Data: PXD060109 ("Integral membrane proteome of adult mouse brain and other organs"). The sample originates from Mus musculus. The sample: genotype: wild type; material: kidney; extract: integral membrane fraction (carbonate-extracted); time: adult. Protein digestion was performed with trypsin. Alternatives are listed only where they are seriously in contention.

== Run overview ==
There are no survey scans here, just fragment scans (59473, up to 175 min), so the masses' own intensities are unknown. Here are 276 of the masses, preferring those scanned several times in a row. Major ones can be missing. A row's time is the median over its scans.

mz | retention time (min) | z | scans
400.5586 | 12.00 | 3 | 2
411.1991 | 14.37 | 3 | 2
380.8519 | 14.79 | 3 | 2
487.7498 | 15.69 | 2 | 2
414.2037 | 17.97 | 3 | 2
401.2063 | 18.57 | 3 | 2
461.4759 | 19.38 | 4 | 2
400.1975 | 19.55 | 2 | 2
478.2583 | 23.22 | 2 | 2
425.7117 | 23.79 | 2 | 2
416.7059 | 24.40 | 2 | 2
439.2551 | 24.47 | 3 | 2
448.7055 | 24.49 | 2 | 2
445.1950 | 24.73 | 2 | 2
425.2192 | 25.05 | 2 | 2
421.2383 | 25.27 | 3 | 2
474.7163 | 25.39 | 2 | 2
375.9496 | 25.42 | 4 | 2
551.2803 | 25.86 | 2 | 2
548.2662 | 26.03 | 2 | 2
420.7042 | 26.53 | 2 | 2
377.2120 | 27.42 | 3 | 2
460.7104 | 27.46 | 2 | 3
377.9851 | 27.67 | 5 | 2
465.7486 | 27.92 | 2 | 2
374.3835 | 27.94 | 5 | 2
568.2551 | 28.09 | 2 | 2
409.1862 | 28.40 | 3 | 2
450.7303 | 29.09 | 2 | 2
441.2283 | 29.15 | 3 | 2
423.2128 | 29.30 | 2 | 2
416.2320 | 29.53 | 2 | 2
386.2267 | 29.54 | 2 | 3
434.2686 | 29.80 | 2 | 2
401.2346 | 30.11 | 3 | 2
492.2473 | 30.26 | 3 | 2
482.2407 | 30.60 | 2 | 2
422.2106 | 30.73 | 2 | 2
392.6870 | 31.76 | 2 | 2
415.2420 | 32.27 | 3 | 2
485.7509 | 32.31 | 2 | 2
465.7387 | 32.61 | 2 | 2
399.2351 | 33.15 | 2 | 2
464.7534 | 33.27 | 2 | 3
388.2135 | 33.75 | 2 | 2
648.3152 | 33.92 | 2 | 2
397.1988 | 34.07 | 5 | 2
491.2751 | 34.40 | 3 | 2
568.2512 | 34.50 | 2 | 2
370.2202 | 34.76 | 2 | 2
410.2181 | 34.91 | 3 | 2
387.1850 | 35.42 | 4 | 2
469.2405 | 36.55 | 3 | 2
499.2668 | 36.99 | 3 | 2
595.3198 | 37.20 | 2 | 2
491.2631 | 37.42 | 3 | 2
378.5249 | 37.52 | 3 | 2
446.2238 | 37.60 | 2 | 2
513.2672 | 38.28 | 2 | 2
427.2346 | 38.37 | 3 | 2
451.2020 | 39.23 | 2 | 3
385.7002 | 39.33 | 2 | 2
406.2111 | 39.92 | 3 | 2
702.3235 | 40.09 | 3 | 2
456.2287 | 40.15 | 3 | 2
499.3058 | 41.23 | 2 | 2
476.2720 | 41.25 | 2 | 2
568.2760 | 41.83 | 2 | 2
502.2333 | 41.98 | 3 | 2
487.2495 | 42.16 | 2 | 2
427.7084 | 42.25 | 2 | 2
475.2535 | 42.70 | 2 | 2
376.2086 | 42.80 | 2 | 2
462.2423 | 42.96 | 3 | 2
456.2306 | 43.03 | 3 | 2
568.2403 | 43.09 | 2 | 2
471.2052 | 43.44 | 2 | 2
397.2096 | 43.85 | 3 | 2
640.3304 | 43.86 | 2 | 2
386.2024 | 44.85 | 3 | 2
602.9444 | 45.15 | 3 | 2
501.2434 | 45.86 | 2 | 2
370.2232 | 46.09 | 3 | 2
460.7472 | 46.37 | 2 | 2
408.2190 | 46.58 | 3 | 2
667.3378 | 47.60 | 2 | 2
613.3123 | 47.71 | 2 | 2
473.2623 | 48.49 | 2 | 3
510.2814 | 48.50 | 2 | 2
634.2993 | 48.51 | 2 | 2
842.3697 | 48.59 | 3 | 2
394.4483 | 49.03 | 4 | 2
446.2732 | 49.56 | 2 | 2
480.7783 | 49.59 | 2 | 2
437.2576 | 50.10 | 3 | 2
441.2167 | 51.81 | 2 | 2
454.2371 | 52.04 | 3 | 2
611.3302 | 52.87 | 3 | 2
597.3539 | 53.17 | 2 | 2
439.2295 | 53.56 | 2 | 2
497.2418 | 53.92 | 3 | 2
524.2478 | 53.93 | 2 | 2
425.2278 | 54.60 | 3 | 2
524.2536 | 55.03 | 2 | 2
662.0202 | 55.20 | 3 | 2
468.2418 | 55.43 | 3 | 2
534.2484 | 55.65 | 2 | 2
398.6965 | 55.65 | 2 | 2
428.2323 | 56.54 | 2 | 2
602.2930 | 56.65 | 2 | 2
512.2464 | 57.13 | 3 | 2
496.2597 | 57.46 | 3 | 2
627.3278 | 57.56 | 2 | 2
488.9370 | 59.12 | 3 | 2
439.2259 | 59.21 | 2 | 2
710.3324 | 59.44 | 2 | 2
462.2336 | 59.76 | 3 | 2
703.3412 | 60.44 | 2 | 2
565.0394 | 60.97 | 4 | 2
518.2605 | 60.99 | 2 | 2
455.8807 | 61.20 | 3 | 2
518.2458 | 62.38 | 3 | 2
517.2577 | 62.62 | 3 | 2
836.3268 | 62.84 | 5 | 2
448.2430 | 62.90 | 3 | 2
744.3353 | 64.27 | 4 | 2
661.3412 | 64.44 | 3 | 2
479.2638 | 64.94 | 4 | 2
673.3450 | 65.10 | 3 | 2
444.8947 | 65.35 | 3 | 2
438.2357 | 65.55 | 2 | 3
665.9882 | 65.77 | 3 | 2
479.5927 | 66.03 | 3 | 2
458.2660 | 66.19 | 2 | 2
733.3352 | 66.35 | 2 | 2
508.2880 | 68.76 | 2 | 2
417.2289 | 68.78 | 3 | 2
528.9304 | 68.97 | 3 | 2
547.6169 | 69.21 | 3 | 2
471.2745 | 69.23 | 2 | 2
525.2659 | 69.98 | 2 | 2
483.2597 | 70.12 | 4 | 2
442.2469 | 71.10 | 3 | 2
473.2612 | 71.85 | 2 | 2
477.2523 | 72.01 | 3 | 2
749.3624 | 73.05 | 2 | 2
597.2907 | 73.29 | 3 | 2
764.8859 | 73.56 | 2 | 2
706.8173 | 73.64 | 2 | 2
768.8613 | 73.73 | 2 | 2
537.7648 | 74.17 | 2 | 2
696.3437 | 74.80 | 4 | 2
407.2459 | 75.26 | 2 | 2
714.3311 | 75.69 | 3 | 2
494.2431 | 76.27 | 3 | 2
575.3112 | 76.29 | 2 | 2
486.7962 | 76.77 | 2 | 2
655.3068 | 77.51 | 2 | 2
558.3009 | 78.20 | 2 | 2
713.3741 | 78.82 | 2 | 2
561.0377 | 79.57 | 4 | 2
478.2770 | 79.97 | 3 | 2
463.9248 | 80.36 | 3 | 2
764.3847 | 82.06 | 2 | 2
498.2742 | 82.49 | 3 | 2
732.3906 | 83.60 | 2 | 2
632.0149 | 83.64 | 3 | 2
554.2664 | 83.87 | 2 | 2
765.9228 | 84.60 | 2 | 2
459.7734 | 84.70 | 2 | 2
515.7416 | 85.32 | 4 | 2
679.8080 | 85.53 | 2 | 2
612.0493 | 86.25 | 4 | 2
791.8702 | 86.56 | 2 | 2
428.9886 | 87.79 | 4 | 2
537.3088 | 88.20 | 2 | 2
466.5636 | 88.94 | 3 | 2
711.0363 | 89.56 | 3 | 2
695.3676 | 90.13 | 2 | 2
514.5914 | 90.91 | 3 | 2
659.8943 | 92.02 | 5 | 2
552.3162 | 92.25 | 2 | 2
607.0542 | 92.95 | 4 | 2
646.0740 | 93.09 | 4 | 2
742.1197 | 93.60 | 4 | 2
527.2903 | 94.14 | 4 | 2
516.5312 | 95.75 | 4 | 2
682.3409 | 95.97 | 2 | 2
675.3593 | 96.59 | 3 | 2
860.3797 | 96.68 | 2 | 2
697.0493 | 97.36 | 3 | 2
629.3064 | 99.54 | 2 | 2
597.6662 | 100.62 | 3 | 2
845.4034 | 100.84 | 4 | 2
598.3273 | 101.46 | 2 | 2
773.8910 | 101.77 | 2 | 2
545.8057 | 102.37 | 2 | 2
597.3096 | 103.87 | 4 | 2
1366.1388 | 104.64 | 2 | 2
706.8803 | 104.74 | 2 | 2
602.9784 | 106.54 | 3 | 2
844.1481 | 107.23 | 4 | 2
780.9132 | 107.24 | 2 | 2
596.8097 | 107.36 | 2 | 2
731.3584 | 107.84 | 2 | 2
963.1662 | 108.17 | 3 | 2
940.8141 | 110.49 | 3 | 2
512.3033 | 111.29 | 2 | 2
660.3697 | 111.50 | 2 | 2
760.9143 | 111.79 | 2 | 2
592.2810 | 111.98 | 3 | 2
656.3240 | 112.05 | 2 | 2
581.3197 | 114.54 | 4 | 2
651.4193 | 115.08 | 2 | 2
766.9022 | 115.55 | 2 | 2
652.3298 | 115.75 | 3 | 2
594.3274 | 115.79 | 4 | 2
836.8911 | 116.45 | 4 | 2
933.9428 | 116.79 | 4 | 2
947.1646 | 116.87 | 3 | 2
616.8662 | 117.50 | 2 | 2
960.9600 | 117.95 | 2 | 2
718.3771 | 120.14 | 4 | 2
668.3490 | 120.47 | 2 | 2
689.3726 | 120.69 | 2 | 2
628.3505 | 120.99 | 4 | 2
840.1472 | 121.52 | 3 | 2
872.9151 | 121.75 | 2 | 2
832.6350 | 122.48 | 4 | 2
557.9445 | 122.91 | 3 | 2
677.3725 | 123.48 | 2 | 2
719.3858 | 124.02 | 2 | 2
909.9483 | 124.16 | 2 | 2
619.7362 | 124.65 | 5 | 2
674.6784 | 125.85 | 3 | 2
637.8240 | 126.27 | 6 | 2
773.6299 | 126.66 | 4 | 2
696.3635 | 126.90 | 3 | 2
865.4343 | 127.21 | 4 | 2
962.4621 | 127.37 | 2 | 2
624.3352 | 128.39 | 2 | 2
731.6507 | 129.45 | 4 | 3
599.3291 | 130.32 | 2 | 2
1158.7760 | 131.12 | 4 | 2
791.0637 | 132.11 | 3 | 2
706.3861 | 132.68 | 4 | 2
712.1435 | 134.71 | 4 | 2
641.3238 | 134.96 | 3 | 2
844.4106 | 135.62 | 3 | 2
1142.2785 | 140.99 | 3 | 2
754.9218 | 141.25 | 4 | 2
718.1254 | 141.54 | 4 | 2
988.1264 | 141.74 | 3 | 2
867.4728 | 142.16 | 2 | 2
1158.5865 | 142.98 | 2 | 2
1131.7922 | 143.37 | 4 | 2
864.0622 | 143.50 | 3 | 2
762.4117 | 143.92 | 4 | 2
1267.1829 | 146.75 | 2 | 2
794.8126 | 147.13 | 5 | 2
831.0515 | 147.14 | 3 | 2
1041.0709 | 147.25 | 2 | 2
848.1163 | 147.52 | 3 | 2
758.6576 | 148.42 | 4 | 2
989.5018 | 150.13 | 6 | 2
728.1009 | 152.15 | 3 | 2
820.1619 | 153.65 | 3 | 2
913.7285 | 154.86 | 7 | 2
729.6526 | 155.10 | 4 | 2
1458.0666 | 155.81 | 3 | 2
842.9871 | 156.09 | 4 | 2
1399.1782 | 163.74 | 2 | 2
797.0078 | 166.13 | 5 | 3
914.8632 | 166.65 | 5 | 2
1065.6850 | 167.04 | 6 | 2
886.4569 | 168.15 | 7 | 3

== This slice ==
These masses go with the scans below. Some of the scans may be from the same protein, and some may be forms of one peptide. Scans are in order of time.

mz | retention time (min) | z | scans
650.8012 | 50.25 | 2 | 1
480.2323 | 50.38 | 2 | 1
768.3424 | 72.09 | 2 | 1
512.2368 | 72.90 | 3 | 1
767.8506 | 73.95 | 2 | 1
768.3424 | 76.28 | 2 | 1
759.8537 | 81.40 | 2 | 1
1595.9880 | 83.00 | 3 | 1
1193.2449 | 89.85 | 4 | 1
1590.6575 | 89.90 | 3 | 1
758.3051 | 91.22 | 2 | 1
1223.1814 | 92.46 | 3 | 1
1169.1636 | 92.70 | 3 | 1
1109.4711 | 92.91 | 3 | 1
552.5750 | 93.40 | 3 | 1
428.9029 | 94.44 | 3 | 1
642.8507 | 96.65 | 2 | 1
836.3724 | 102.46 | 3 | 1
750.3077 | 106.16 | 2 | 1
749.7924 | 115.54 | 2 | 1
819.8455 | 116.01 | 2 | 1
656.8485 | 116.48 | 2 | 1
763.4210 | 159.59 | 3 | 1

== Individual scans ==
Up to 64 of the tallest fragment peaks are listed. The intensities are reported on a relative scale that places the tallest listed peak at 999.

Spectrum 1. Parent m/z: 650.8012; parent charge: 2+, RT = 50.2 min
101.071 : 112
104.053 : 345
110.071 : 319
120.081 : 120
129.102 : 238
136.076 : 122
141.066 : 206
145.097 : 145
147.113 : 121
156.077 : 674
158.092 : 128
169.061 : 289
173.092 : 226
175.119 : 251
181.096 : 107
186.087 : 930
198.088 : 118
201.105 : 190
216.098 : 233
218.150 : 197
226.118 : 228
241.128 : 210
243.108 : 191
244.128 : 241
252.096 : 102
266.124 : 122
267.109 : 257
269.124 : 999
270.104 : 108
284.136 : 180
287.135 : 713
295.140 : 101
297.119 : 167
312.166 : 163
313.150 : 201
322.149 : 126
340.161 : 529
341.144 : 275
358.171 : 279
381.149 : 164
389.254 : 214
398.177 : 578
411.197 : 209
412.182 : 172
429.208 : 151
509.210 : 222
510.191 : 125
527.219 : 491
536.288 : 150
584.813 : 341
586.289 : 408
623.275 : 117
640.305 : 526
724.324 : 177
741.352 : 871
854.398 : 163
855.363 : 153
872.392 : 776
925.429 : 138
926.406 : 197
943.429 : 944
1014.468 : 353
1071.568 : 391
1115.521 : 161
Ions assigned: 101.071 = immonium Q, 104.053 = immonium M, 110.071 = immonium H, 145.097 = internal TA-CO, 156.077 = y1, 158.092 = a2, 169.061 = b2-NH3, 173.092 = internal TA, 186.087 = b2, 198.088 = internal NT-H2O, 216.098 = internal NT, 226.118 = internal TAA-H2O, 243.108 = internal NQ, 244.128 = internal TAA, 266.124 = y2-H2O, 267.109 = y2-NH3, 269.124 = b3-H2O, 284.136 = y2, 287.135 = b3, 340.161 = b4-H2O, 341.144 = b4-NH3, 358.171 = b4, 381.149 = y3-NH3, 398.177 = y3, 411.197 = b5-H2O, 412.182 = b5-NH3, 429.208 = b5, 509.210 = y4-H2O, 510.191 = y4-NH3, 527.219 = y4, 623.275 = y5-NH3, 640.305 = y5, 724.324 = y6-NH3, 741.352 = y6, 855.363 = y7-NH3, 872.392 = y7, 926.406 = y8-NH3, 943.429 = y8, 1014.468 = y9, 1115.521 = y10
Match: ANTAAMTLENQH
Estimated probability: 0.99
Other candidates: -
Source protein: Meprin A subunit beta (Mep1b, Q61847)

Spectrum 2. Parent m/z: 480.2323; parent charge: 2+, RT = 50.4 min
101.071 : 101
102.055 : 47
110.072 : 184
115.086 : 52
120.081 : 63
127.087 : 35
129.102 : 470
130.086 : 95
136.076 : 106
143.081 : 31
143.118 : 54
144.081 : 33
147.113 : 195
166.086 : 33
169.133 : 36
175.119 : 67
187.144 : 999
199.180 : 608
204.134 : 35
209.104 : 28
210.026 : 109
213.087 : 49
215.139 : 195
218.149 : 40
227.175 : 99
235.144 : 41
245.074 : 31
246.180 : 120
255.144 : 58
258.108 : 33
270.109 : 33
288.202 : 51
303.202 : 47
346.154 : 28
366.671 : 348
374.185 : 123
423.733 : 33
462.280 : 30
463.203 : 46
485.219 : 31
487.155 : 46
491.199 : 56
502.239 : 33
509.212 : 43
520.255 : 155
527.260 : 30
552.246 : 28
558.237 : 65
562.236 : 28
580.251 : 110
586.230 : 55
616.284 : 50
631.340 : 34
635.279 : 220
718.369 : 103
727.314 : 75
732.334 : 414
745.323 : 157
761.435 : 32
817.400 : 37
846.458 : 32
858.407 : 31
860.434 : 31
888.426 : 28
Ions assigned: 101.071 = immonium Q, 102.055 = immonium E, 110.072 = immonium H, 120.081 = immonium F, 166.086 = y1, 187.144 = a2, 215.139 = b2, 374.185 = y3, 485.219 = y4-NH3, 502.239 = y4, 509.212 = internal ENQH, 616.284 = y5, 727.314 = y6-H2O, 745.323 = y6, 858.407 = y7
Match: TLENQHAF
Estimated probability: 0.95
Other candidates: -
Source protein: Meprin A subunit beta (Mep1b, Q61847)

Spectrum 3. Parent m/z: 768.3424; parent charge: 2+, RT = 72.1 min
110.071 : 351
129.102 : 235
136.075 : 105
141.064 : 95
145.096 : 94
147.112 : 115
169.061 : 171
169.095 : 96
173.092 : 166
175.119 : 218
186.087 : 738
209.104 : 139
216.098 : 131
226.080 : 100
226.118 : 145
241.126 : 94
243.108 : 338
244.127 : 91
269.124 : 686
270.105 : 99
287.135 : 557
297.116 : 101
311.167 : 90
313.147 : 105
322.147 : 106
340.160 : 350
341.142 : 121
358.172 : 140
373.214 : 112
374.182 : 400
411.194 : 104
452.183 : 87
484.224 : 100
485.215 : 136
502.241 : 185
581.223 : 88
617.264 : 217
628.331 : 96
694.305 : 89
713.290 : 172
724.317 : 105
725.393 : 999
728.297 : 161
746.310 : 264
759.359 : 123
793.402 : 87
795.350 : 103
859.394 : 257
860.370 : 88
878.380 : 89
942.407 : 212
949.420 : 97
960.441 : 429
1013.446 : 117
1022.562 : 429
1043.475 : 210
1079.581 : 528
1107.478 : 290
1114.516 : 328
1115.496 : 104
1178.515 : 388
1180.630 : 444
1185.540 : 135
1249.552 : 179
Relative to scan 1, this peptide measures about 235.08 Da heavier. Recurring here: that scan's b2, b3 and b4. Moved by the same mass: that scan's y7 to 1107.478 (y9 here), y8 to 1178.515 (y10 here), y9 to 1249.552 (y11 here).
Ions assigned: 110.071 = immonium H, 145.096 = internal TA-CO, 169.061 = b2-NH3, 173.092 = internal TA, 186.087 = b2, 209.104 = internal HA, 216.098 = internal NT, 226.118 = internal TAA-H2O, 244.127 = internal TAA, 269.124 = b3-H2O, 270.105 = b3-NH3, 287.135 = b3, 340.160 = b4-H2O, 341.142 = b4-NH3, 358.172 = b4, 374.182 = y3, 411.194 = b5-H2O, 485.215 = y4-NH3, 502.241 = y4, 617.264 = y5, 724.317 = y13-NH3²⁺, 728.297 = y6-H2O, 746.310 = y6, 859.394 = y7, 960.441 = y8, 1043.475 = y9-CH4SO, 1107.478 = y9, 1114.516 = y10-CH4SO, 1178.515 = y10, 1249.552 = y11
Match: ANTAAM[Oxidation]TLEN[Deamidated]QHAF
Estimated probability: 0.98
Other candidates: -
Source protein: Meprin A subunit beta (Mep1b, Q61847)

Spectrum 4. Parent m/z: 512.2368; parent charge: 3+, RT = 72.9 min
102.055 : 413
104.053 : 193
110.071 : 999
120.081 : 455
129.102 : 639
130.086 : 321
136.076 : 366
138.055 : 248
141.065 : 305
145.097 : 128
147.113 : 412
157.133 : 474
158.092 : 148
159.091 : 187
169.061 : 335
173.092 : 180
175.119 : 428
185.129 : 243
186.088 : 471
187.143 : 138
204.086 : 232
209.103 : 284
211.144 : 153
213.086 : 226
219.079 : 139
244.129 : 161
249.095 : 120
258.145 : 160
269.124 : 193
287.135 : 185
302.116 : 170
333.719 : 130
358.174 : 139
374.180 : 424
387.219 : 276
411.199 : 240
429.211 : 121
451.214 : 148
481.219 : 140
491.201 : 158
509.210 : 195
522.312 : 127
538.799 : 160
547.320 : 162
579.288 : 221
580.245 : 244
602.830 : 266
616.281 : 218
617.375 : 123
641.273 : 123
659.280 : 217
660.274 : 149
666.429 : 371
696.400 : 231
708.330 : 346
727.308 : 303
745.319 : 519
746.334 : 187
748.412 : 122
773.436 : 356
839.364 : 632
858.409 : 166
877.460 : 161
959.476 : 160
Relative to scan 3, the neutral mass is about 0.98 Da lighter. The peaks in common include scan 3's b2, b3, b4 and y3. Shifted by that mass: that scan's y5 to 616.281, y6 to 745.319, y7 to 858.409, y8 to 959.476.
Ions assigned: 102.055 = immonium E, 104.053 = immonium M, 110.071 = immonium H, 120.081 = immonium F, 158.092 = a2, 169.061 = b2-NH3, 186.088 = b2, 244.129 = internal TAA, 269.124 = b3-H2O, 287.135 = b3, 358.174 = b4, 374.180 = y3, 411.199 = b5-H2O, 429.211 = b5, 509.210 = internal ENQH, 616.281 = y5, 641.273 = b12-NH3²⁺, 659.280 = b7-H2O, 660.274 = b7-NH3, 727.308 = y6-H2O, 745.319 = y6, 858.409 = y7, 959.476 = y8
Match: ANTAAM[Oxidation]TLENQHAF
Estimated probability: 0.99
Other candidates: -
Source protein: Meprin A subunit beta (Mep1b, Q61847)

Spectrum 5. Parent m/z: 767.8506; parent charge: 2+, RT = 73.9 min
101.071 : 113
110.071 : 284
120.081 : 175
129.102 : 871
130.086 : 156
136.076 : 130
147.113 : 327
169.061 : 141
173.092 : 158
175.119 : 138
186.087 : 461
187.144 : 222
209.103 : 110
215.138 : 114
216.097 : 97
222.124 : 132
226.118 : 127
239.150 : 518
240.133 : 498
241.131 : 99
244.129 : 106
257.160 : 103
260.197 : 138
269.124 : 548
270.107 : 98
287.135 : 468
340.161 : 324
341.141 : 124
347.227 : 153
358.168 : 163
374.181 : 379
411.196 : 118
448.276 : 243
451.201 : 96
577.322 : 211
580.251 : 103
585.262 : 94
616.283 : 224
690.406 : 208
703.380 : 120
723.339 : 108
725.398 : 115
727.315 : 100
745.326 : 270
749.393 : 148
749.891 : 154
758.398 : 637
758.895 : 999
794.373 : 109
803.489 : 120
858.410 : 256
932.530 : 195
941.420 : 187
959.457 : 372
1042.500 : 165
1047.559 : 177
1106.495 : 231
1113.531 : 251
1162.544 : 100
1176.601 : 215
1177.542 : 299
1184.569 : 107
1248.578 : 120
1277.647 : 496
Same neutral mass as scan 4, at another charge. Shared peaks include scan 4's b2, b3, b4, y3, y5, y6, y7 and y8.
Ions assigned: 101.071 = immonium Q, 110.071 = immonium H, 120.081 = immonium F, 169.061 = b2-NH3, 186.087 = b2, 226.118 = internal TAA-H2O, 244.129 = internal TAA, 269.124 = b3-H2O, 270.107 = b3-NH3, 287.135 = b3, 340.161 = b4-H2O, 358.168 = b4, 374.181 = y3, 411.196 = b5-H2O, 451.201 = internal NQHA, 616.283 = y5, 727.315 = y6-H2O, 745.326 = y6, 858.410 = y7, 959.457 = y8, 1042.500 = y9-CH4SO, 1106.495 = y9, 1113.531 = y10-CH4SO, 1184.569 = y11-CH4SO, 1248.578 = y11
Match: ANTAAM[Oxidation]TLENQHAF
Estimated probability: 0.99
Other candidates: -
Source protein: Meprin A subunit beta (Mep1b, Q61847)
Probable second peptide in the scan: QKTEDELLETSLK (2+, m/z 767.41): 147.113 = y1, 257.160 = b2, 260.197 = y2, 347.227 = y3, 448.276 = y4, 577.322 = y5, 690.406 = y6, 803.489 = y7, 932.530 = y8, 1047.559 = y9, 1176.601 = y10, 1277.647 = y11

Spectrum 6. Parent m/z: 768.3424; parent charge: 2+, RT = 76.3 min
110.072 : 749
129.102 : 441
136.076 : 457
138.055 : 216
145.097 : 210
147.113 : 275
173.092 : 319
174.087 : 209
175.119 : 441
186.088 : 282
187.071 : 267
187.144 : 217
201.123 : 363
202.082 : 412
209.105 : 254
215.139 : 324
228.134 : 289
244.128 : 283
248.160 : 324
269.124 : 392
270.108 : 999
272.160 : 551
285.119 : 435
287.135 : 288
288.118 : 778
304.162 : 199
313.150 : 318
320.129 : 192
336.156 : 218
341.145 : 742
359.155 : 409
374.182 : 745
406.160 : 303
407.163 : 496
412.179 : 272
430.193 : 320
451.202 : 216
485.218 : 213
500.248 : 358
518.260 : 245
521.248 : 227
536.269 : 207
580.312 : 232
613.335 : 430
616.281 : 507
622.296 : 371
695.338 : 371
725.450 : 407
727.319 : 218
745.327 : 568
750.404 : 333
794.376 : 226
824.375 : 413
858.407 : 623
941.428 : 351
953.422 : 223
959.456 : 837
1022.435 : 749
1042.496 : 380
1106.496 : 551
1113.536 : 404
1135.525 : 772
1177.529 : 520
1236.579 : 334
Relative to scan 4, the neutral mass is about 0.98 Da heavier. Recurring here: that scan's y3, y5, y6, y7 and y8. Moved by the same mass: that scan's b2 to 187.071, b3 to 288.118, b4 to 359.155, b5 to 430.193.
Ions assigned: 110.072 = immonium H, 187.071 = b2, 244.128 = internal TAA, 270.108 = b3-H2O, 288.118 = b3, 320.129 = internal AM[Oxidation]T, 341.145 = b4-H2O, 359.155 = b4, 374.182 = y3, 412.179 = b5-H2O, 430.193 = b5, 451.202 = internal NQHA, 485.218 = y4-NH3, 616.281 = y5, 727.319 = y6-H2O, 745.327 = y6, 858.407 = y7, 959.456 = y8, 1042.496 = y9-CH4SO, 1106.496 = y9, 1113.536 = y10-CH4SO, 1177.529 = y10
Match: AN[Deamidated]TAAM[Oxidation]TLENQHAF
Estimated probability: 0.95
Other candidates: -
Source protein: Meprin A subunit beta (Mep1b, Q61847)

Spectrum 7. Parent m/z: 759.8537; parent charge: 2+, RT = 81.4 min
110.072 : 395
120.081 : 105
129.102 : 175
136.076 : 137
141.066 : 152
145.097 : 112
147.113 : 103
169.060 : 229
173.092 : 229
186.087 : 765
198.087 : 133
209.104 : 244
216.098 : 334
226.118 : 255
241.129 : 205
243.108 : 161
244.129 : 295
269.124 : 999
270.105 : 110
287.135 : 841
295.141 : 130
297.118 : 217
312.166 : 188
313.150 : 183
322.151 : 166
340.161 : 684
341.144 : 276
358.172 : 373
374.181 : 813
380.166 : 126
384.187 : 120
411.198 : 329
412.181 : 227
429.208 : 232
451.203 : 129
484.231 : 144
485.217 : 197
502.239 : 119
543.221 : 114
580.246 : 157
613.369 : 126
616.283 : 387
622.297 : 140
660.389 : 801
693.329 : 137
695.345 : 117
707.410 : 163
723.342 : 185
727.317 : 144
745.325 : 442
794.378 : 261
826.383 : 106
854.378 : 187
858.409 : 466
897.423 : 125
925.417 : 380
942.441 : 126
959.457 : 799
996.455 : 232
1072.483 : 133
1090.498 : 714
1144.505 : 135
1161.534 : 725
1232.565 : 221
Against scan 5, this peptide measures about 15.99 Da lighter. The peaks in common include that scan's b2, b3, b4, y3, y5, y6, y7 and y8. Moved by the same mass: scan 5's y9 to 1090.498, y11 to 1232.565.
Ions assigned: 110.072 = immonium H, 120.081 = immonium F, 145.097 = internal TA-CO, 169.060 = b2-NH3, 173.092 = internal TA, 186.087 = b2, 198.087 = internal NT-H2O, 209.104 = internal HA, 216.098 = internal NT, 226.118 = internal TAA-H2O, 243.108 = internal NQ, 244.129 = internal TAA, 269.124 = b3-H2O, 270.105 = b3-NH3, 287.135 = b3, 340.161 = b4-H2O, 341.144 = b4-NH3, 358.172 = b4, 374.181 = y3, 380.166 = internal NQH, 411.198 = b5-H2O, 412.181 = b5-NH3, 429.208 = b5, 451.203 = internal NQHA, 484.231 = y4-H2O, 485.217 = y4-NH3, 502.239 = y4, 543.221 = b6-NH3, 616.283 = y5, 727.317 = y6-H2O, 745.325 = y6, 858.409 = y7, 959.457 = y8, 1072.483 = y9-H2O, 1090.498 = y9, 1144.505 = y10-NH3, 1161.534 = y10, 1232.565 = y11
Match: ANTAAMTLENQHAF
Estimated probability: 0.99
Other candidates: -
Source protein: Meprin A subunit beta (Mep1b, Q61847)

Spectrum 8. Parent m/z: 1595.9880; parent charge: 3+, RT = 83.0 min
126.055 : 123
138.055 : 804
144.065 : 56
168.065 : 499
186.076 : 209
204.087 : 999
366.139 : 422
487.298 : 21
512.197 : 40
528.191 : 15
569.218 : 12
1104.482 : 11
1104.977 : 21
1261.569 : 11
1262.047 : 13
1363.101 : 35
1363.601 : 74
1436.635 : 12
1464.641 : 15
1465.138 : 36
Ions assigned: nothing assigned
Match: unknown

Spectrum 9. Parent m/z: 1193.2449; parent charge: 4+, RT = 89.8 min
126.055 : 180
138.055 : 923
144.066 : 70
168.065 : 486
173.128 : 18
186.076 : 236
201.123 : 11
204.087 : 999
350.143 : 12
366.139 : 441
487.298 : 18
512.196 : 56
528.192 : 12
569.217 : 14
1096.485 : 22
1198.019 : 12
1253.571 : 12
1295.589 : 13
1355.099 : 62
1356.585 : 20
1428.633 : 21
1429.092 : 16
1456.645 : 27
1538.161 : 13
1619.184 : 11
Ions assigned: nothing assigned
Match: no confident match

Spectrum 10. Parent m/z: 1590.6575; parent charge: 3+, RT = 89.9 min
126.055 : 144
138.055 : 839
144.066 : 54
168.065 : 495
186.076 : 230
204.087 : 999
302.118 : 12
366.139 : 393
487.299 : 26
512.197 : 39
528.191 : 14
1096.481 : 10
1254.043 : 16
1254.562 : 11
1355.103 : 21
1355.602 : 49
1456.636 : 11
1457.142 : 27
Ions assigned: nothing assigned
Match: unassigned

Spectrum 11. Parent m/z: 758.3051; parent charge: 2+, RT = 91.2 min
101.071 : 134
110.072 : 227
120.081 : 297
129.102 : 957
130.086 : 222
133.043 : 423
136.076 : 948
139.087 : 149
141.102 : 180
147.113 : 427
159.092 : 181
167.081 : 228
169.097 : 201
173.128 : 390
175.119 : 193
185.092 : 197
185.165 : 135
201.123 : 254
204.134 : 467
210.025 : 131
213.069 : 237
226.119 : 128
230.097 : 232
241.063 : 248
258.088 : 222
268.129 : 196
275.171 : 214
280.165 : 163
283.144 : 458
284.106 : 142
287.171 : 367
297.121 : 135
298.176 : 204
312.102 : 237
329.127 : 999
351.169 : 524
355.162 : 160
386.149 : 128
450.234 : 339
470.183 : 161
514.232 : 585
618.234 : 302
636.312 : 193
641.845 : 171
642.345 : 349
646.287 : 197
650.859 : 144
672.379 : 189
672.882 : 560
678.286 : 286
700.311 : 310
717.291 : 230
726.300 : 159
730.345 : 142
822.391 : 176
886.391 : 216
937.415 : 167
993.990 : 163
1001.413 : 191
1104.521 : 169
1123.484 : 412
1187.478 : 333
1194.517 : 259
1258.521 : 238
Ions assigned: 129.102 = y1-H2O, 130.086 = y1-NH3, 133.043 = a1, 136.076 = immonium Y, 147.113 = y1, 159.092 = immonium W, 204.134 = y2, 226.119 = internal PAG, 230.097 = a2, 258.088 = b2, 287.171 = y3-CH4SO, 329.127 = b3, 351.169 = y3, 355.162 = internal PAGE, 386.149 = b4, 450.234 = y4-CH4SO, 514.232 = y4, 636.312 = y5-CH4SO, 646.287 = y11-CH4SO²⁺, 678.286 = y11²⁺, 700.311 = y5, 822.391 = y6-CH4SO, 886.391 = y6, 937.415 = y7-CH4SO, 1001.413 = y7, 1123.484 = y9-CH4SO, 1187.478 = y9, 1194.517 = y10-CH4SO, 1258.521 = y10
Match: C[Carbamidomethyl]PAGEDWWYM[Oxidation]GK
Estimated probability: 0.99
Other candidates: -
Source protein: Meprin A subunit beta (Mep1b, Q61847)

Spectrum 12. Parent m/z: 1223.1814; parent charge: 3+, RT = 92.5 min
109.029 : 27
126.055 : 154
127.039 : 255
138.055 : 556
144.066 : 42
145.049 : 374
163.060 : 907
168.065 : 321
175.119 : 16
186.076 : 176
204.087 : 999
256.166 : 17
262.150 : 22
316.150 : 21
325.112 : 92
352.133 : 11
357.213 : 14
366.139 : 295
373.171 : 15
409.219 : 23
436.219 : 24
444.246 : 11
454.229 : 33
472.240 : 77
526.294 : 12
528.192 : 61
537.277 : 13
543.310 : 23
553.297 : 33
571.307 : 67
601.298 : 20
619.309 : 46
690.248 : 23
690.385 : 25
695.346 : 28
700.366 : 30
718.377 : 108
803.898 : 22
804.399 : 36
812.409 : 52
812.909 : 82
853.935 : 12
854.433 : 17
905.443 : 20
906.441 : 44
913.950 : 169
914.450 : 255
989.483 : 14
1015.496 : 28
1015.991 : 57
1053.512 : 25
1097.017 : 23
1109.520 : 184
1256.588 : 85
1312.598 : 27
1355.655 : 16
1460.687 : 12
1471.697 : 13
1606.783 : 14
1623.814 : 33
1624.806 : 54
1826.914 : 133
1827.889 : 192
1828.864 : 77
Ions assigned: 138.055 = oxonium HexNAc fragment, 144.066 = oxonium HexNAc fragment, 168.065 = oxonium HexNAc-2H2O, 175.119 = y1, 186.076 = oxonium HexNAc-H2O, 204.087 = oxonium HexNAc, 256.166 = b3, 262.150 = y2, 316.150 = internal VTD, 357.213 = b4, 366.139 = oxonium HexHexNAc, 373.171 = internal GVTD, 409.219 = y3, 444.246 = a5, 454.229 = b5-H2O, 472.240 = b5, 528.192 = oxonium Hex2HexNAc, 537.277 = y4, 543.310 = a6, 553.297 = b6-H2O, 571.307 = b6, 690.385 = a7, 695.346 = y6, 700.366 = b7-H2O, 718.377 = b7, 812.409 = Y0²⁺, 812.909 = Y0²⁺ 13C, 906.441 = y8, 913.950 = Y1²⁺, 914.450 = Y1²⁺ 13C, 1015.496 = Y2²⁺, 1015.991 = Y2²⁺ 13C, 1053.512 = y9, 1623.814 = Y0, 1624.806 = Y0 13C
Match: VGVTDVFPNGTQFSR carrying about 2044 Da of N-glycan of unsettled composition
Estimated probability: 0.90
Other candidates: -
Source protein: Meprin A subunit beta (Mep1b, Q61847)

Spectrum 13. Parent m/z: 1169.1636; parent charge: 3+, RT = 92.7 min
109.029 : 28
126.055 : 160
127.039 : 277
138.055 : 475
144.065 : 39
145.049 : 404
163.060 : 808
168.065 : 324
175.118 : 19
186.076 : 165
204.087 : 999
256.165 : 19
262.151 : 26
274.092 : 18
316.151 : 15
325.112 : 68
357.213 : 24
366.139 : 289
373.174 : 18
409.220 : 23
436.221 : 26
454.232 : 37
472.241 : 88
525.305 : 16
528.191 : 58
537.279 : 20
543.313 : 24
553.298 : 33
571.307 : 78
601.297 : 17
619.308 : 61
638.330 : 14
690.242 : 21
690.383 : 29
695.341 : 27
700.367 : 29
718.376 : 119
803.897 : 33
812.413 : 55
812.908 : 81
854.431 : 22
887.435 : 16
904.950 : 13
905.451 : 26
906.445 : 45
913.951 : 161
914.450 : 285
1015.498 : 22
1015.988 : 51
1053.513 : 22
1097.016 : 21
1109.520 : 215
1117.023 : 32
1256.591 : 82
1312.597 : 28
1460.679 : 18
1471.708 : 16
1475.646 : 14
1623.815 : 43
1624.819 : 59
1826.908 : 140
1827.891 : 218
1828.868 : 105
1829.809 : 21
Ions assigned: 138.055 = oxonium HexNAc fragment, 144.065 = oxonium HexNAc fragment, 168.065 = oxonium HexNAc-2H2O, 175.118 = y1, 186.076 = oxonium HexNAc-H2O, 204.087 = oxonium HexNAc, 256.165 = b3, 262.151 = y2, 274.092 = oxonium NeuAc-H2O, 316.151 = internal VTD, 357.213 = b4, 366.139 = oxonium HexHexNAc, 373.174 = internal GVTD, 409.220 = y3, 454.232 = b5-H2O, 472.241 = b5, 528.191 = oxonium Hex2HexNAc, 537.279 = y4, 543.313 = a6, 553.298 = b6-H2O, 571.307 = b6, 638.330 = y5, 690.383 = a7, 695.341 = y6, 700.367 = b7-H2O, 718.376 = b7, 812.413 = Y0²⁺, 812.908 = Y0²⁺ 13C, 906.445 = y8, 913.951 = Y1²⁺, 914.450 = Y1²⁺ 13C, 1015.498 = Y2²⁺, 1053.513 = y9, 1623.815 = Y0, 1624.819 = Y0 13C, 1826.908 = Y1
Match: VGVTDVFPNGTQFSR plus an N-glycan near 1882 Da; its composition is open
Estimated probability: 0.90
Other candidates: -
Source protein: Meprin A subunit beta (Mep1b, Q61847)

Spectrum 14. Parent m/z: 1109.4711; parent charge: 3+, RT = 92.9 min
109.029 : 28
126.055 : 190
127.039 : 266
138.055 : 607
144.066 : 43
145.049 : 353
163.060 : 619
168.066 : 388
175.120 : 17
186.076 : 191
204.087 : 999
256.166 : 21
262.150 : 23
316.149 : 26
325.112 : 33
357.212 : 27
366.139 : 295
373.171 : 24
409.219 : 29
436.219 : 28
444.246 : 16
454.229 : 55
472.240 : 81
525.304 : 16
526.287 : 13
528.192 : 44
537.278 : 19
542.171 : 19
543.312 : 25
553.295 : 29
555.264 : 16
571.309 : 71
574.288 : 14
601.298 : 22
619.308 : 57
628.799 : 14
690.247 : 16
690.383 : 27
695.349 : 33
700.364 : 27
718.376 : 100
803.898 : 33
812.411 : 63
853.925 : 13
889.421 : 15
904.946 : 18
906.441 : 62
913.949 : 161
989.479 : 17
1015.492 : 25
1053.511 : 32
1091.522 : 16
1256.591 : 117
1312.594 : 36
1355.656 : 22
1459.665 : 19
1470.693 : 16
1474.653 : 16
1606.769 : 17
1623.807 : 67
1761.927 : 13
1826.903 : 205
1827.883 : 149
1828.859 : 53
Ions assigned: 138.055 = oxonium HexNAc fragment, 144.066 = oxonium HexNAc fragment, 168.066 = oxonium HexNAc-2H2O, 175.120 = y1, 186.076 = oxonium HexNAc-H2O, 204.087 = oxonium HexNAc, 256.166 = b3, 262.150 = y2, 316.149 = internal VTD, 357.212 = b4, 366.139 = oxonium HexHexNAc, 373.171 = internal GVTD, 409.219 = y3, 444.246 = a5, 454.229 = b5-H2O, 472.240 = b5, 528.192 = oxonium Hex2HexNAc, 537.278 = y4, 543.312 = a6, 553.295 = b6-H2O, 571.309 = b6, 690.383 = a7, 695.349 = y6, 700.364 = b7-H2O, 718.376 = b7, 812.411 = Y0²⁺, 889.421 = y8-NH3, 906.441 = y8, 913.949 = Y1²⁺, 1015.492 = Y2²⁺, 1053.511 = y9, 1623.807 = Y0, 1826.903 = Y1
Match: VGVTDVFPN[Glycan:HexNAc2Hex8]GTQFSR
Estimated probability: 0.90
Other candidates: -
Source protein: Meprin A subunit beta (Mep1b, Q61847)

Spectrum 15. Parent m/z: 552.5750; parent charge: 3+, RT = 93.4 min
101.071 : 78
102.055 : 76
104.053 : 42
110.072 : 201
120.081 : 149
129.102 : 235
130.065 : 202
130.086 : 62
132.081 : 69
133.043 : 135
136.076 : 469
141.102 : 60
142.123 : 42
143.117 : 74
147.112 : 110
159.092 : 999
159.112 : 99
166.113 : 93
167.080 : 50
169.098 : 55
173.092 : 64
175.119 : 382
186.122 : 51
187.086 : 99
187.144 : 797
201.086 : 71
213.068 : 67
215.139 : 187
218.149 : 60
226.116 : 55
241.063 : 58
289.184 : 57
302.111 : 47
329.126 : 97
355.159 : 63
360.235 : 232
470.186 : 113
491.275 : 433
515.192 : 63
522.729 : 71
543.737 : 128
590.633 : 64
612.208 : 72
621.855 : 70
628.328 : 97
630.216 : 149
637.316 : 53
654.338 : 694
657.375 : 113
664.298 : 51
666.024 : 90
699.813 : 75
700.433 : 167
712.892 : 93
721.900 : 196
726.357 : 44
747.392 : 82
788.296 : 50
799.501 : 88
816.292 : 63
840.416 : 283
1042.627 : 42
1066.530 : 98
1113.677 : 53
Relative to scan 11, this peptide measures about 140.11 Da heavier. Recurring here: scan 11's b3. Moved by the same mass: scan 11's y3 to 491.275 (y4 here), y4 to 654.338 (y5 here), y5 to 840.416 (y6 here).
Ions assigned: 102.055 = immonium E, 104.053 = immonium M, 133.043 = a1, 136.076 = immonium Y, 141.102 = internal PA-CO, 159.092 = immonium W, 169.098 = internal PA, 175.119 = y1, 186.122 = internal GK, 226.116 = internal PAG, 302.111 = internal DW, 329.126 = b3, 355.159 = internal PAGE, 360.235 = y3, 470.186 = internal PAGED, 491.275 = y4, 515.192 = b5, 612.208 = b6-H2O, 630.216 = b6, 637.316 = y5-NH3, 654.338 = y5, 664.298 = y10²⁺, 699.813 = y11²⁺, 816.292 = b7, 840.416 = y6
Match: C[Carbamidomethyl]PAGEDWWYMGKR
Estimated probability: 0.99
Other candidates: -
Source protein: Meprin A subunit beta (Mep1b, Q61847)

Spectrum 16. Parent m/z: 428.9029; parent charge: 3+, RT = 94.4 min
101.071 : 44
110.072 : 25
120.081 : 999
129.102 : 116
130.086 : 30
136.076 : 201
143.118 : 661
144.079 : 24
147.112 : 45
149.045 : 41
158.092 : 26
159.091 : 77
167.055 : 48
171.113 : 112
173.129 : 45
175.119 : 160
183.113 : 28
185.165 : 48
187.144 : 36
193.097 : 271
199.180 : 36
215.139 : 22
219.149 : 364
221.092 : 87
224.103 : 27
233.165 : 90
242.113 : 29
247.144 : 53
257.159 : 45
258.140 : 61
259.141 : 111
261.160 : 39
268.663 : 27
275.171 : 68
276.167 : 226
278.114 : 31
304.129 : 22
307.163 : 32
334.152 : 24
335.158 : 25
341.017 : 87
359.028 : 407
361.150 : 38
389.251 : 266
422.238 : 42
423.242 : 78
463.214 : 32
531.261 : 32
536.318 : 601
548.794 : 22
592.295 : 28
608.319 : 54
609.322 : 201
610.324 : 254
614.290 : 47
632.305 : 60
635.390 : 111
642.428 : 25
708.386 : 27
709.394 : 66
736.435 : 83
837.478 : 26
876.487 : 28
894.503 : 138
Ions assigned: 120.081 = immonium F, 136.076 = immonium Y, 143.118 = a2, 158.092 = y1-NH3, 171.113 = b2, 175.119 = y1, 187.144 = internal IT-CO, 193.097 = internal GY-CO, 215.139 = internal IT, 219.149 = internal VF-CO, 221.092 = internal GY, 233.165 = internal FI-CO, 247.144 = internal VF, 259.141 = y2-NH3, 261.160 = internal FI, 268.663 = y4²⁺, 276.167 = y2, 278.114 = internal GYG, 389.251 = y3, 531.261 = b6-H2O, 536.318 = y4, 548.794 = y10-H2O²⁺, 632.305 = b7-H2O, 635.390 = y5, 736.435 = y6, 837.478 = y7, 876.487 = y8-H2O, 894.503 = y8
Match: GIGYGTTVFITR
Estimated probability: 0.99
Other candidates: -
Source protein: Meprin A subunit beta (Mep1b, Q61847)

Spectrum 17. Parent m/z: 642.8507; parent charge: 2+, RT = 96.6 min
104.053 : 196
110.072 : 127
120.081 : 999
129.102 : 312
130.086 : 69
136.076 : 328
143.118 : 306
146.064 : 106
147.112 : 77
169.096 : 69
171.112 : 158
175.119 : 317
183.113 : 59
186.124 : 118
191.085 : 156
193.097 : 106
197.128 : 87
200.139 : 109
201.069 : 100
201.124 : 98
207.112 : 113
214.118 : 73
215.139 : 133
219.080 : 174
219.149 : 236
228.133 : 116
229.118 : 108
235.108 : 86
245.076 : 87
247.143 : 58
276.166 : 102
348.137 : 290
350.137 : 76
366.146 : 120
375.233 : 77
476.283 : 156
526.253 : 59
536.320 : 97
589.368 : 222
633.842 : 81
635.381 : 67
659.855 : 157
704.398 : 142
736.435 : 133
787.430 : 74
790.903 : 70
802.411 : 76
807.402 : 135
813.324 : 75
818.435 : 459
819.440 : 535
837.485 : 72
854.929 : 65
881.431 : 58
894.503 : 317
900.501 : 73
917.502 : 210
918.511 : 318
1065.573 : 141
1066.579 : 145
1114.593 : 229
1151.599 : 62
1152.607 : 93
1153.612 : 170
The same neutral mass as scan 16, at another charge, but 2 min later. Shared peaks include that scan's b2, y1, y2, y4, y5, y6, y7 and y8.
Ions assigned: 120.081 = immonium F, 136.076 = immonium Y, 143.118 = a2, 171.112 = b2, 175.119 = y1, 200.139 = a3, 228.133 = b3, 276.166 = y2, 536.320 = y4, 633.842 = precursor-H2O²⁺, 635.381 = y5, 736.435 = y6, 837.485 = y7, 894.503 = y8, 1114.593 = y10
Match: GIGYGTTVFITR
Estimated probability: 0.99
Other candidates: -
Source protein: Meprin A subunit beta (Mep1b, Q61847)

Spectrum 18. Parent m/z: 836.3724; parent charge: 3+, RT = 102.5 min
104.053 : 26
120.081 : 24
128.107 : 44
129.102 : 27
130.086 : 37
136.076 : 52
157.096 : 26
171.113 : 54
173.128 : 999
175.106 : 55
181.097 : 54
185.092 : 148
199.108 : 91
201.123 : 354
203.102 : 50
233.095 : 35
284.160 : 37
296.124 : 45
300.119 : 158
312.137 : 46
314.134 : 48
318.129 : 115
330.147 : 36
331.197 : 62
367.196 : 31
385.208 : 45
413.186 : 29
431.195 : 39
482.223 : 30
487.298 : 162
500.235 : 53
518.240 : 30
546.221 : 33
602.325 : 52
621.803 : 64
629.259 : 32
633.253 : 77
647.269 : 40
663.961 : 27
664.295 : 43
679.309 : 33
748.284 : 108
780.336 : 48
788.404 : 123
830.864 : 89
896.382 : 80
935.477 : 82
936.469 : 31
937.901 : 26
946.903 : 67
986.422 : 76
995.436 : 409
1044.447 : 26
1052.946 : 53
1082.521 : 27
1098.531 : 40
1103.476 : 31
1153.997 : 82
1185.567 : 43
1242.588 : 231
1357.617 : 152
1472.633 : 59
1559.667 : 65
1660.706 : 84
Ions assigned: 104.053 = immonium M, 120.081 = immonium F, 129.102 = y1-H2O, 130.086 = y1-NH3, 136.076 = immonium Y, 157.096 = y3-H2O²⁺, 171.113 = internal PT-CO, 173.128 = a2, 175.106 = internal TT-CO, 181.097 = internal PT-H2O, 185.092 = internal PS, 199.108 = internal PT, 201.123 = b2, 203.102 = internal TT, 233.095 = internal TM, 284.160 = b3-H2O, 296.124 = internal TDP-H2O, 300.119 = internal TTD-H2O, 312.137 = internal PTM-H2O, 314.134 = internal TDP, 318.129 = internal TTD, 330.147 = internal PTM, 331.197 = y3, 385.208 = b4-H2O, 431.195 = internal PTMT, 487.298 = y4, 500.235 = b5-H2O, 518.240 = b5, 602.325 = y5, 621.803 = y10²⁺, 633.253 = internal PTMTSD, 679.309 = y11²⁺, 780.336 = y13²⁺, 788.404 = y6, 830.864 = y14²⁺, 896.382 = y15²⁺, 935.477 = y7, 937.901 = y16-H2O²⁺, 946.903 = y16²⁺, 986.422 = y17-H2O²⁺, 995.436 = y17²⁺, 1044.447 = y18-NH3²⁺, 1052.946 = y18²⁺, 1098.531 = y8, 1103.476 = y19²⁺, 1153.997 = y20²⁺, 1185.567 = y9, 1242.588 = y10, 1357.617 = y11, 1472.633 = y12, 1559.667 = y13, 1660.706 = y14
Match: SITTDPTMTSDN[Deamidated]GSYFWDRPSK
Estimated probability: 0.99
Other candidates: -
Source protein: Meprin A subunit beta (Mep1b, Q61847)

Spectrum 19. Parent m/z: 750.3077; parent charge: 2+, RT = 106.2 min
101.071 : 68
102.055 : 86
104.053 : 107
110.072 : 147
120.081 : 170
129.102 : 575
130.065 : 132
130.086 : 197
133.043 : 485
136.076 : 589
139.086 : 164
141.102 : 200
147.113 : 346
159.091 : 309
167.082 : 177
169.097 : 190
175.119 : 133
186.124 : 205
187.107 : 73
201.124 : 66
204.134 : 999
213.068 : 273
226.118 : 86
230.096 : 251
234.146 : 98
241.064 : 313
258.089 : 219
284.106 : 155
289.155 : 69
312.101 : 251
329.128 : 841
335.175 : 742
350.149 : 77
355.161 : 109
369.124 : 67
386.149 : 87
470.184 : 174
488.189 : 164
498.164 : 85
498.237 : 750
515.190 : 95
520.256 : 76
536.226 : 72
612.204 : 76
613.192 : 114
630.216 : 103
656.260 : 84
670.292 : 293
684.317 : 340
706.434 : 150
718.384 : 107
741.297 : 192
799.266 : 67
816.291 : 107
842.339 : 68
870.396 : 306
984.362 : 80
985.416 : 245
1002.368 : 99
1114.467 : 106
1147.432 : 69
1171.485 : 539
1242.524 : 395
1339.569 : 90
Compared with scan 11, this peptide measures about 15.99 Da lighter. The peaks in common include that scan's b2, b3, b4, y1 and y2. Moved by the same mass: scan 11's y3 to 335.175, y4 to 498.237, y5 to 684.317, y6 to 870.396, y7 to 985.416.
Ions assigned: 102.055 = immonium E, 104.053 = immonium M, 129.102 = y1-H2O, 130.086 = y1-NH3, 133.043 = a1, 136.076 = immonium Y, 141.102 = internal PA-CO, 147.113 = y1, 159.091 = immonium W, 169.097 = internal PA, 186.124 = y2-H2O, 187.107 = y2-NH3, 204.134 = y2, 226.118 = internal PAG, 230.096 = a2, 258.089 = b2, 329.128 = b3, 335.175 = y3, 350.149 = internal WY, 355.161 = internal PAGE, 386.149 = b4, 470.184 = internal PAGED, 488.189 = internal DWW, 498.237 = y4, 515.190 = b5, 536.226 = internal WWY, 612.204 = b6-H2O, 630.216 = b6, 670.292 = y11²⁺, 684.317 = y5, 741.297 = precursor-H2O²⁺, 816.291 = b7, 870.396 = y6, 984.362 = b8-H2O, 985.416 = y7, 1002.368 = b8, 1114.467 = y8, 1147.432 = b9-H2O, 1171.485 = y9, 1242.524 = y10, 1339.569 = y11
Match: C[Carbamidomethyl]PAGEDWWYMGK
Estimated probability: 0.99
Other candidates: -
Source protein: Meprin A subunit beta (Mep1b, Q61847)

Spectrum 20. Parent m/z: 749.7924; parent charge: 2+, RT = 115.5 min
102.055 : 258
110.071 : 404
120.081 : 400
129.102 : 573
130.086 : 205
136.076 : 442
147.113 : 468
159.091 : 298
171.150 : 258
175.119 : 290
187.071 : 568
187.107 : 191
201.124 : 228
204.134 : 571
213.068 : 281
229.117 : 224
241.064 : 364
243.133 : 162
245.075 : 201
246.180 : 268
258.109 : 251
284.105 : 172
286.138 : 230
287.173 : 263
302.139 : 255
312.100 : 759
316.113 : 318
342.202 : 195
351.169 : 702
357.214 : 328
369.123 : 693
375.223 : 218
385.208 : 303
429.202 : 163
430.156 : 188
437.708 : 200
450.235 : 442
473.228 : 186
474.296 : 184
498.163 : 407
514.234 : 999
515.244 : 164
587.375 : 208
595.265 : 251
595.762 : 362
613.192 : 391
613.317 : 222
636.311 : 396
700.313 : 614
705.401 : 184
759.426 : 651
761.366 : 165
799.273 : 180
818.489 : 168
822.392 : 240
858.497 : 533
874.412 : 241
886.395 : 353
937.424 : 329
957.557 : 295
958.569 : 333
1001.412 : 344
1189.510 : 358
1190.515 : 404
Compared with scan 11, this peptide measures about 17.03 Da lighter. Recurring here: that scan's y1, y2, y3, y4, y5, y6 and y7. Moved by the same mass: that scan's b2 to 241.064, b3 to 312.100, b4 to 369.123.
Ions assigned: 102.055 = immonium E, 129.102 = y1-H2O, 130.086 = y1-NH3, 136.076 = immonium Y, 147.113 = y1, 159.091 = immonium W, 187.107 = y2-NH3, 204.134 = y2, 213.068 = a2, 241.064 = b2, 258.109 = internal AGE, 284.105 = a3, 287.173 = y3-CH4SO, 312.100 = b3, 351.169 = y3, 369.123 = b4, 450.235 = y4-CH4SO, 498.163 = b5, 514.234 = y4, 613.192 = b6, 636.311 = y5-CH4SO, 700.313 = y5, 799.273 = b7, 822.392 = y6-CH4SO, 886.395 = y6, 937.424 = y7-CH4SO, 1001.412 = y7
Match: C[Pyro-carbamidomethyl]PAGEDWWYM[Oxidation]GK
Estimated probability: 0.75
Other candidates: anything else, 0.25
Source protein: Meprin A subunit beta (Mep1b, Q61847), if the peptide is right

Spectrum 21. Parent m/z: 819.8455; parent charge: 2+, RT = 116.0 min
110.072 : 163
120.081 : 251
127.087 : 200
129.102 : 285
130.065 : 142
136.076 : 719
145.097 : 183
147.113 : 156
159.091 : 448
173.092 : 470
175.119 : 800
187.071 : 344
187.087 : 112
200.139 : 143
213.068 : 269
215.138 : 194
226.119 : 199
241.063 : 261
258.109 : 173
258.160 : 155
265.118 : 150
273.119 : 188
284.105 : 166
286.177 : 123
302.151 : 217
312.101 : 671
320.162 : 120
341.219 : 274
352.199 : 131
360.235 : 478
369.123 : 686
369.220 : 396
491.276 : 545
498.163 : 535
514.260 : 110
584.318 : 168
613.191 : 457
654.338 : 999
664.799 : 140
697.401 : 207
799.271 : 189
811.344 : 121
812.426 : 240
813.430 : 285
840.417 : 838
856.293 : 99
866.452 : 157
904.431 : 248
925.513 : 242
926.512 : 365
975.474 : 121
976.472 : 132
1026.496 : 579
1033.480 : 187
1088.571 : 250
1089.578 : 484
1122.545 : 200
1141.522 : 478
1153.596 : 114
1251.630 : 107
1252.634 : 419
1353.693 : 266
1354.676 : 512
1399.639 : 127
Against scan 15, the neutral mass is about 17.03 Da lighter. Shared peaks include that scan's y1, y3, y4, y5 and y6. Shifted by that mass: that scan's b3 to 312.101, b5 to 498.163, b6 to 613.191, b7 to 799.271.
Ions assigned: 136.076 = immonium Y, 159.091 = immonium W, 175.119 = y1, 187.071 = internal GE, 213.068 = a2, 226.119 = internal PAG, 241.063 = b2, 258.109 = internal AGE, 284.105 = a3, 312.101 = b3, 360.235 = y3, 369.123 = b4, 491.276 = y4, 498.163 = b5, 613.191 = b6, 654.338 = y5, 799.271 = b7, 840.417 = y6, 1026.496 = y7, 1141.522 = y8
Match: C[Pyro-carbamidomethyl]PAGEDWWYMGKR
Estimated probability: 0.75
Other candidates: anything else, 0.25
Source protein: Meprin A subunit beta (Mep1b, Q61847), if the peptide is right

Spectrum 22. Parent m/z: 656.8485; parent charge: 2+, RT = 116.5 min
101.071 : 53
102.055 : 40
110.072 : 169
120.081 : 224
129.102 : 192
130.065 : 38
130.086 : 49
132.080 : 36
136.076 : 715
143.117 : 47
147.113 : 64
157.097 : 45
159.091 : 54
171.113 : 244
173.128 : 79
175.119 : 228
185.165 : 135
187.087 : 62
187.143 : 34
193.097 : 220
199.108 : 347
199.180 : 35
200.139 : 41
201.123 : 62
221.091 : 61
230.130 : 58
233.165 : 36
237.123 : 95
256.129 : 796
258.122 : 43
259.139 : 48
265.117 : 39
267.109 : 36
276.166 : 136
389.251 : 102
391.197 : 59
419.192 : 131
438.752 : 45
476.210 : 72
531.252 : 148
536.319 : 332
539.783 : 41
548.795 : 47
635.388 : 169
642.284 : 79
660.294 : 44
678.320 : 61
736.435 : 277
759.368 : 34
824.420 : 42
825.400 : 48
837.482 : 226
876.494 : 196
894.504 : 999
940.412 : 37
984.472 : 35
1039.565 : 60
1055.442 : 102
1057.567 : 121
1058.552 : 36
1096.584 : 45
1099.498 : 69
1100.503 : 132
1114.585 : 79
Against scan 16, this peptide measures about 28.00 Da heavier. Recurring here: that scan's y1, y2, y3, y4, y5, y6, y7 and y8. Moved by the same mass: scan 16's b2 to 199.108.
Ions assigned: 120.081 = immonium F, 136.076 = immonium Y, 171.113 = a2, 173.128 = internal TV-CO, 175.119 = y1, 193.097 = internal GY-CO, 199.108 = b2, 201.123 = internal TV, 221.091 = internal GY, 256.129 = b3, 259.139 = y2-NH3, 276.166 = y2, 389.251 = y3, 391.197 = a4, 419.192 = b4, 438.752 = y8-H2O²⁺, 476.210 = b5, 536.319 = y4, 548.795 = y10-H2O²⁺, 635.388 = y5, 660.294 = b7-H2O, 736.435 = y6, 759.368 = b8-H2O, 837.482 = y7, 876.494 = y8-H2O, 894.504 = y8, 1039.565 = y9-H2O, 1057.567 = y9, 1096.584 = y10-H2O, 1114.585 = y10
Match: [Formyl]-GIGYGTTVFITR
Estimated probability: 0.90
Other candidates: -
Source protein: Meprin A subunit beta (Mep1b, Q61847)

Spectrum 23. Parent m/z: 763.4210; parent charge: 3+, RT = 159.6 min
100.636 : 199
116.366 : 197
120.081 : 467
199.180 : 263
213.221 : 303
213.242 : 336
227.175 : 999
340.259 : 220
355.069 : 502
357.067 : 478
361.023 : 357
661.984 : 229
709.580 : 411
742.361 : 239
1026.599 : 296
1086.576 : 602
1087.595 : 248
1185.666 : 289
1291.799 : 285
Ions assigned: nothing assigned
Match: no confident match

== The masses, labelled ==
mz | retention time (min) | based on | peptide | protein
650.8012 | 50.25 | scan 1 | ANTAAMTLENQH | Mep1b
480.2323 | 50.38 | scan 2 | TLENQHAF | Mep1b
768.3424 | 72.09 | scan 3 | ANTAAM[Oxidation]TLEN[Deamidated]QHAF | Mep1b
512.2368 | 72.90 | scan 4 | ANTAAM[Oxidation]TLENQHAF | Mep1b
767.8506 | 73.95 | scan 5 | ANTAAM[Oxidation]TLENQHAF | Mep1b
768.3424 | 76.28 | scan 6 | AN[Deamidated]TAAM[Oxidation]TLENQHAF | Mep1b
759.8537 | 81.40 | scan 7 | ANTAAMTLENQHAF | Mep1b
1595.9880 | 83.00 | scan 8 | unknown | -
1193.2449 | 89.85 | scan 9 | unknown | -
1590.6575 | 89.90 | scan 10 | unknown | -
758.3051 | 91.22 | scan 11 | C[Carbamidomethyl]PAGEDWWYM[Oxidation]GK | Mep1b
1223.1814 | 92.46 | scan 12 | VGVTDVFPNGTQFSR carrying about 2044 Da of N-glycan of unsettled composition | Mep1b
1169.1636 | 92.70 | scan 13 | VGVTDVFPNGTQFSR with an N-glycan of about 1882 Da, composition not settled | Mep1b
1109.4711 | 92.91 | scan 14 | VGVTDVFPN[Glycan:HexNAc2Hex8]GTQFSR | Mep1b
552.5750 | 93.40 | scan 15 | C[Carbamidomethyl]PAGEDWWYMGKR | Mep1b
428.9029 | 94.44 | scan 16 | GIGYGTTVFITR | Mep1b
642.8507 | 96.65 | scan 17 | GIGYGTTVFITR | Mep1b
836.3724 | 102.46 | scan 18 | SITTDPTMTSDN[Deamidated]GSYFWDRPSK | Mep1b
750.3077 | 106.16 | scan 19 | C[Carbamidomethyl]PAGEDWWYMGK | Mep1b
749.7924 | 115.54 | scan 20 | C[Pyro-carbamidomethyl]PAGEDWWYM[Oxidation]GK (uncertain) | Mep1b, if the peptide is right
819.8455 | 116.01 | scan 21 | C[Pyro-carbamidomethyl]PAGEDWWYMGKR (uncertain) | Mep1b, if the peptide is right
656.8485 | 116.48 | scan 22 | [Formyl]-GIGYGTTVFITR | Mep1b
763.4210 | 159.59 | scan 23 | unknown | -

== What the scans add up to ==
- Scans 1, 2, 3, 4, 5, 6, 7, 11, 12, 13, 14, 15, 16, 17, 18, 19 and 22: 8 peptides of Meprin A subunit beta (Mep1b, Q61847). These scans cover residues 518-566, 633-645 and 691-704 of its 704 residues. Scans 20 and 21 may belong here too.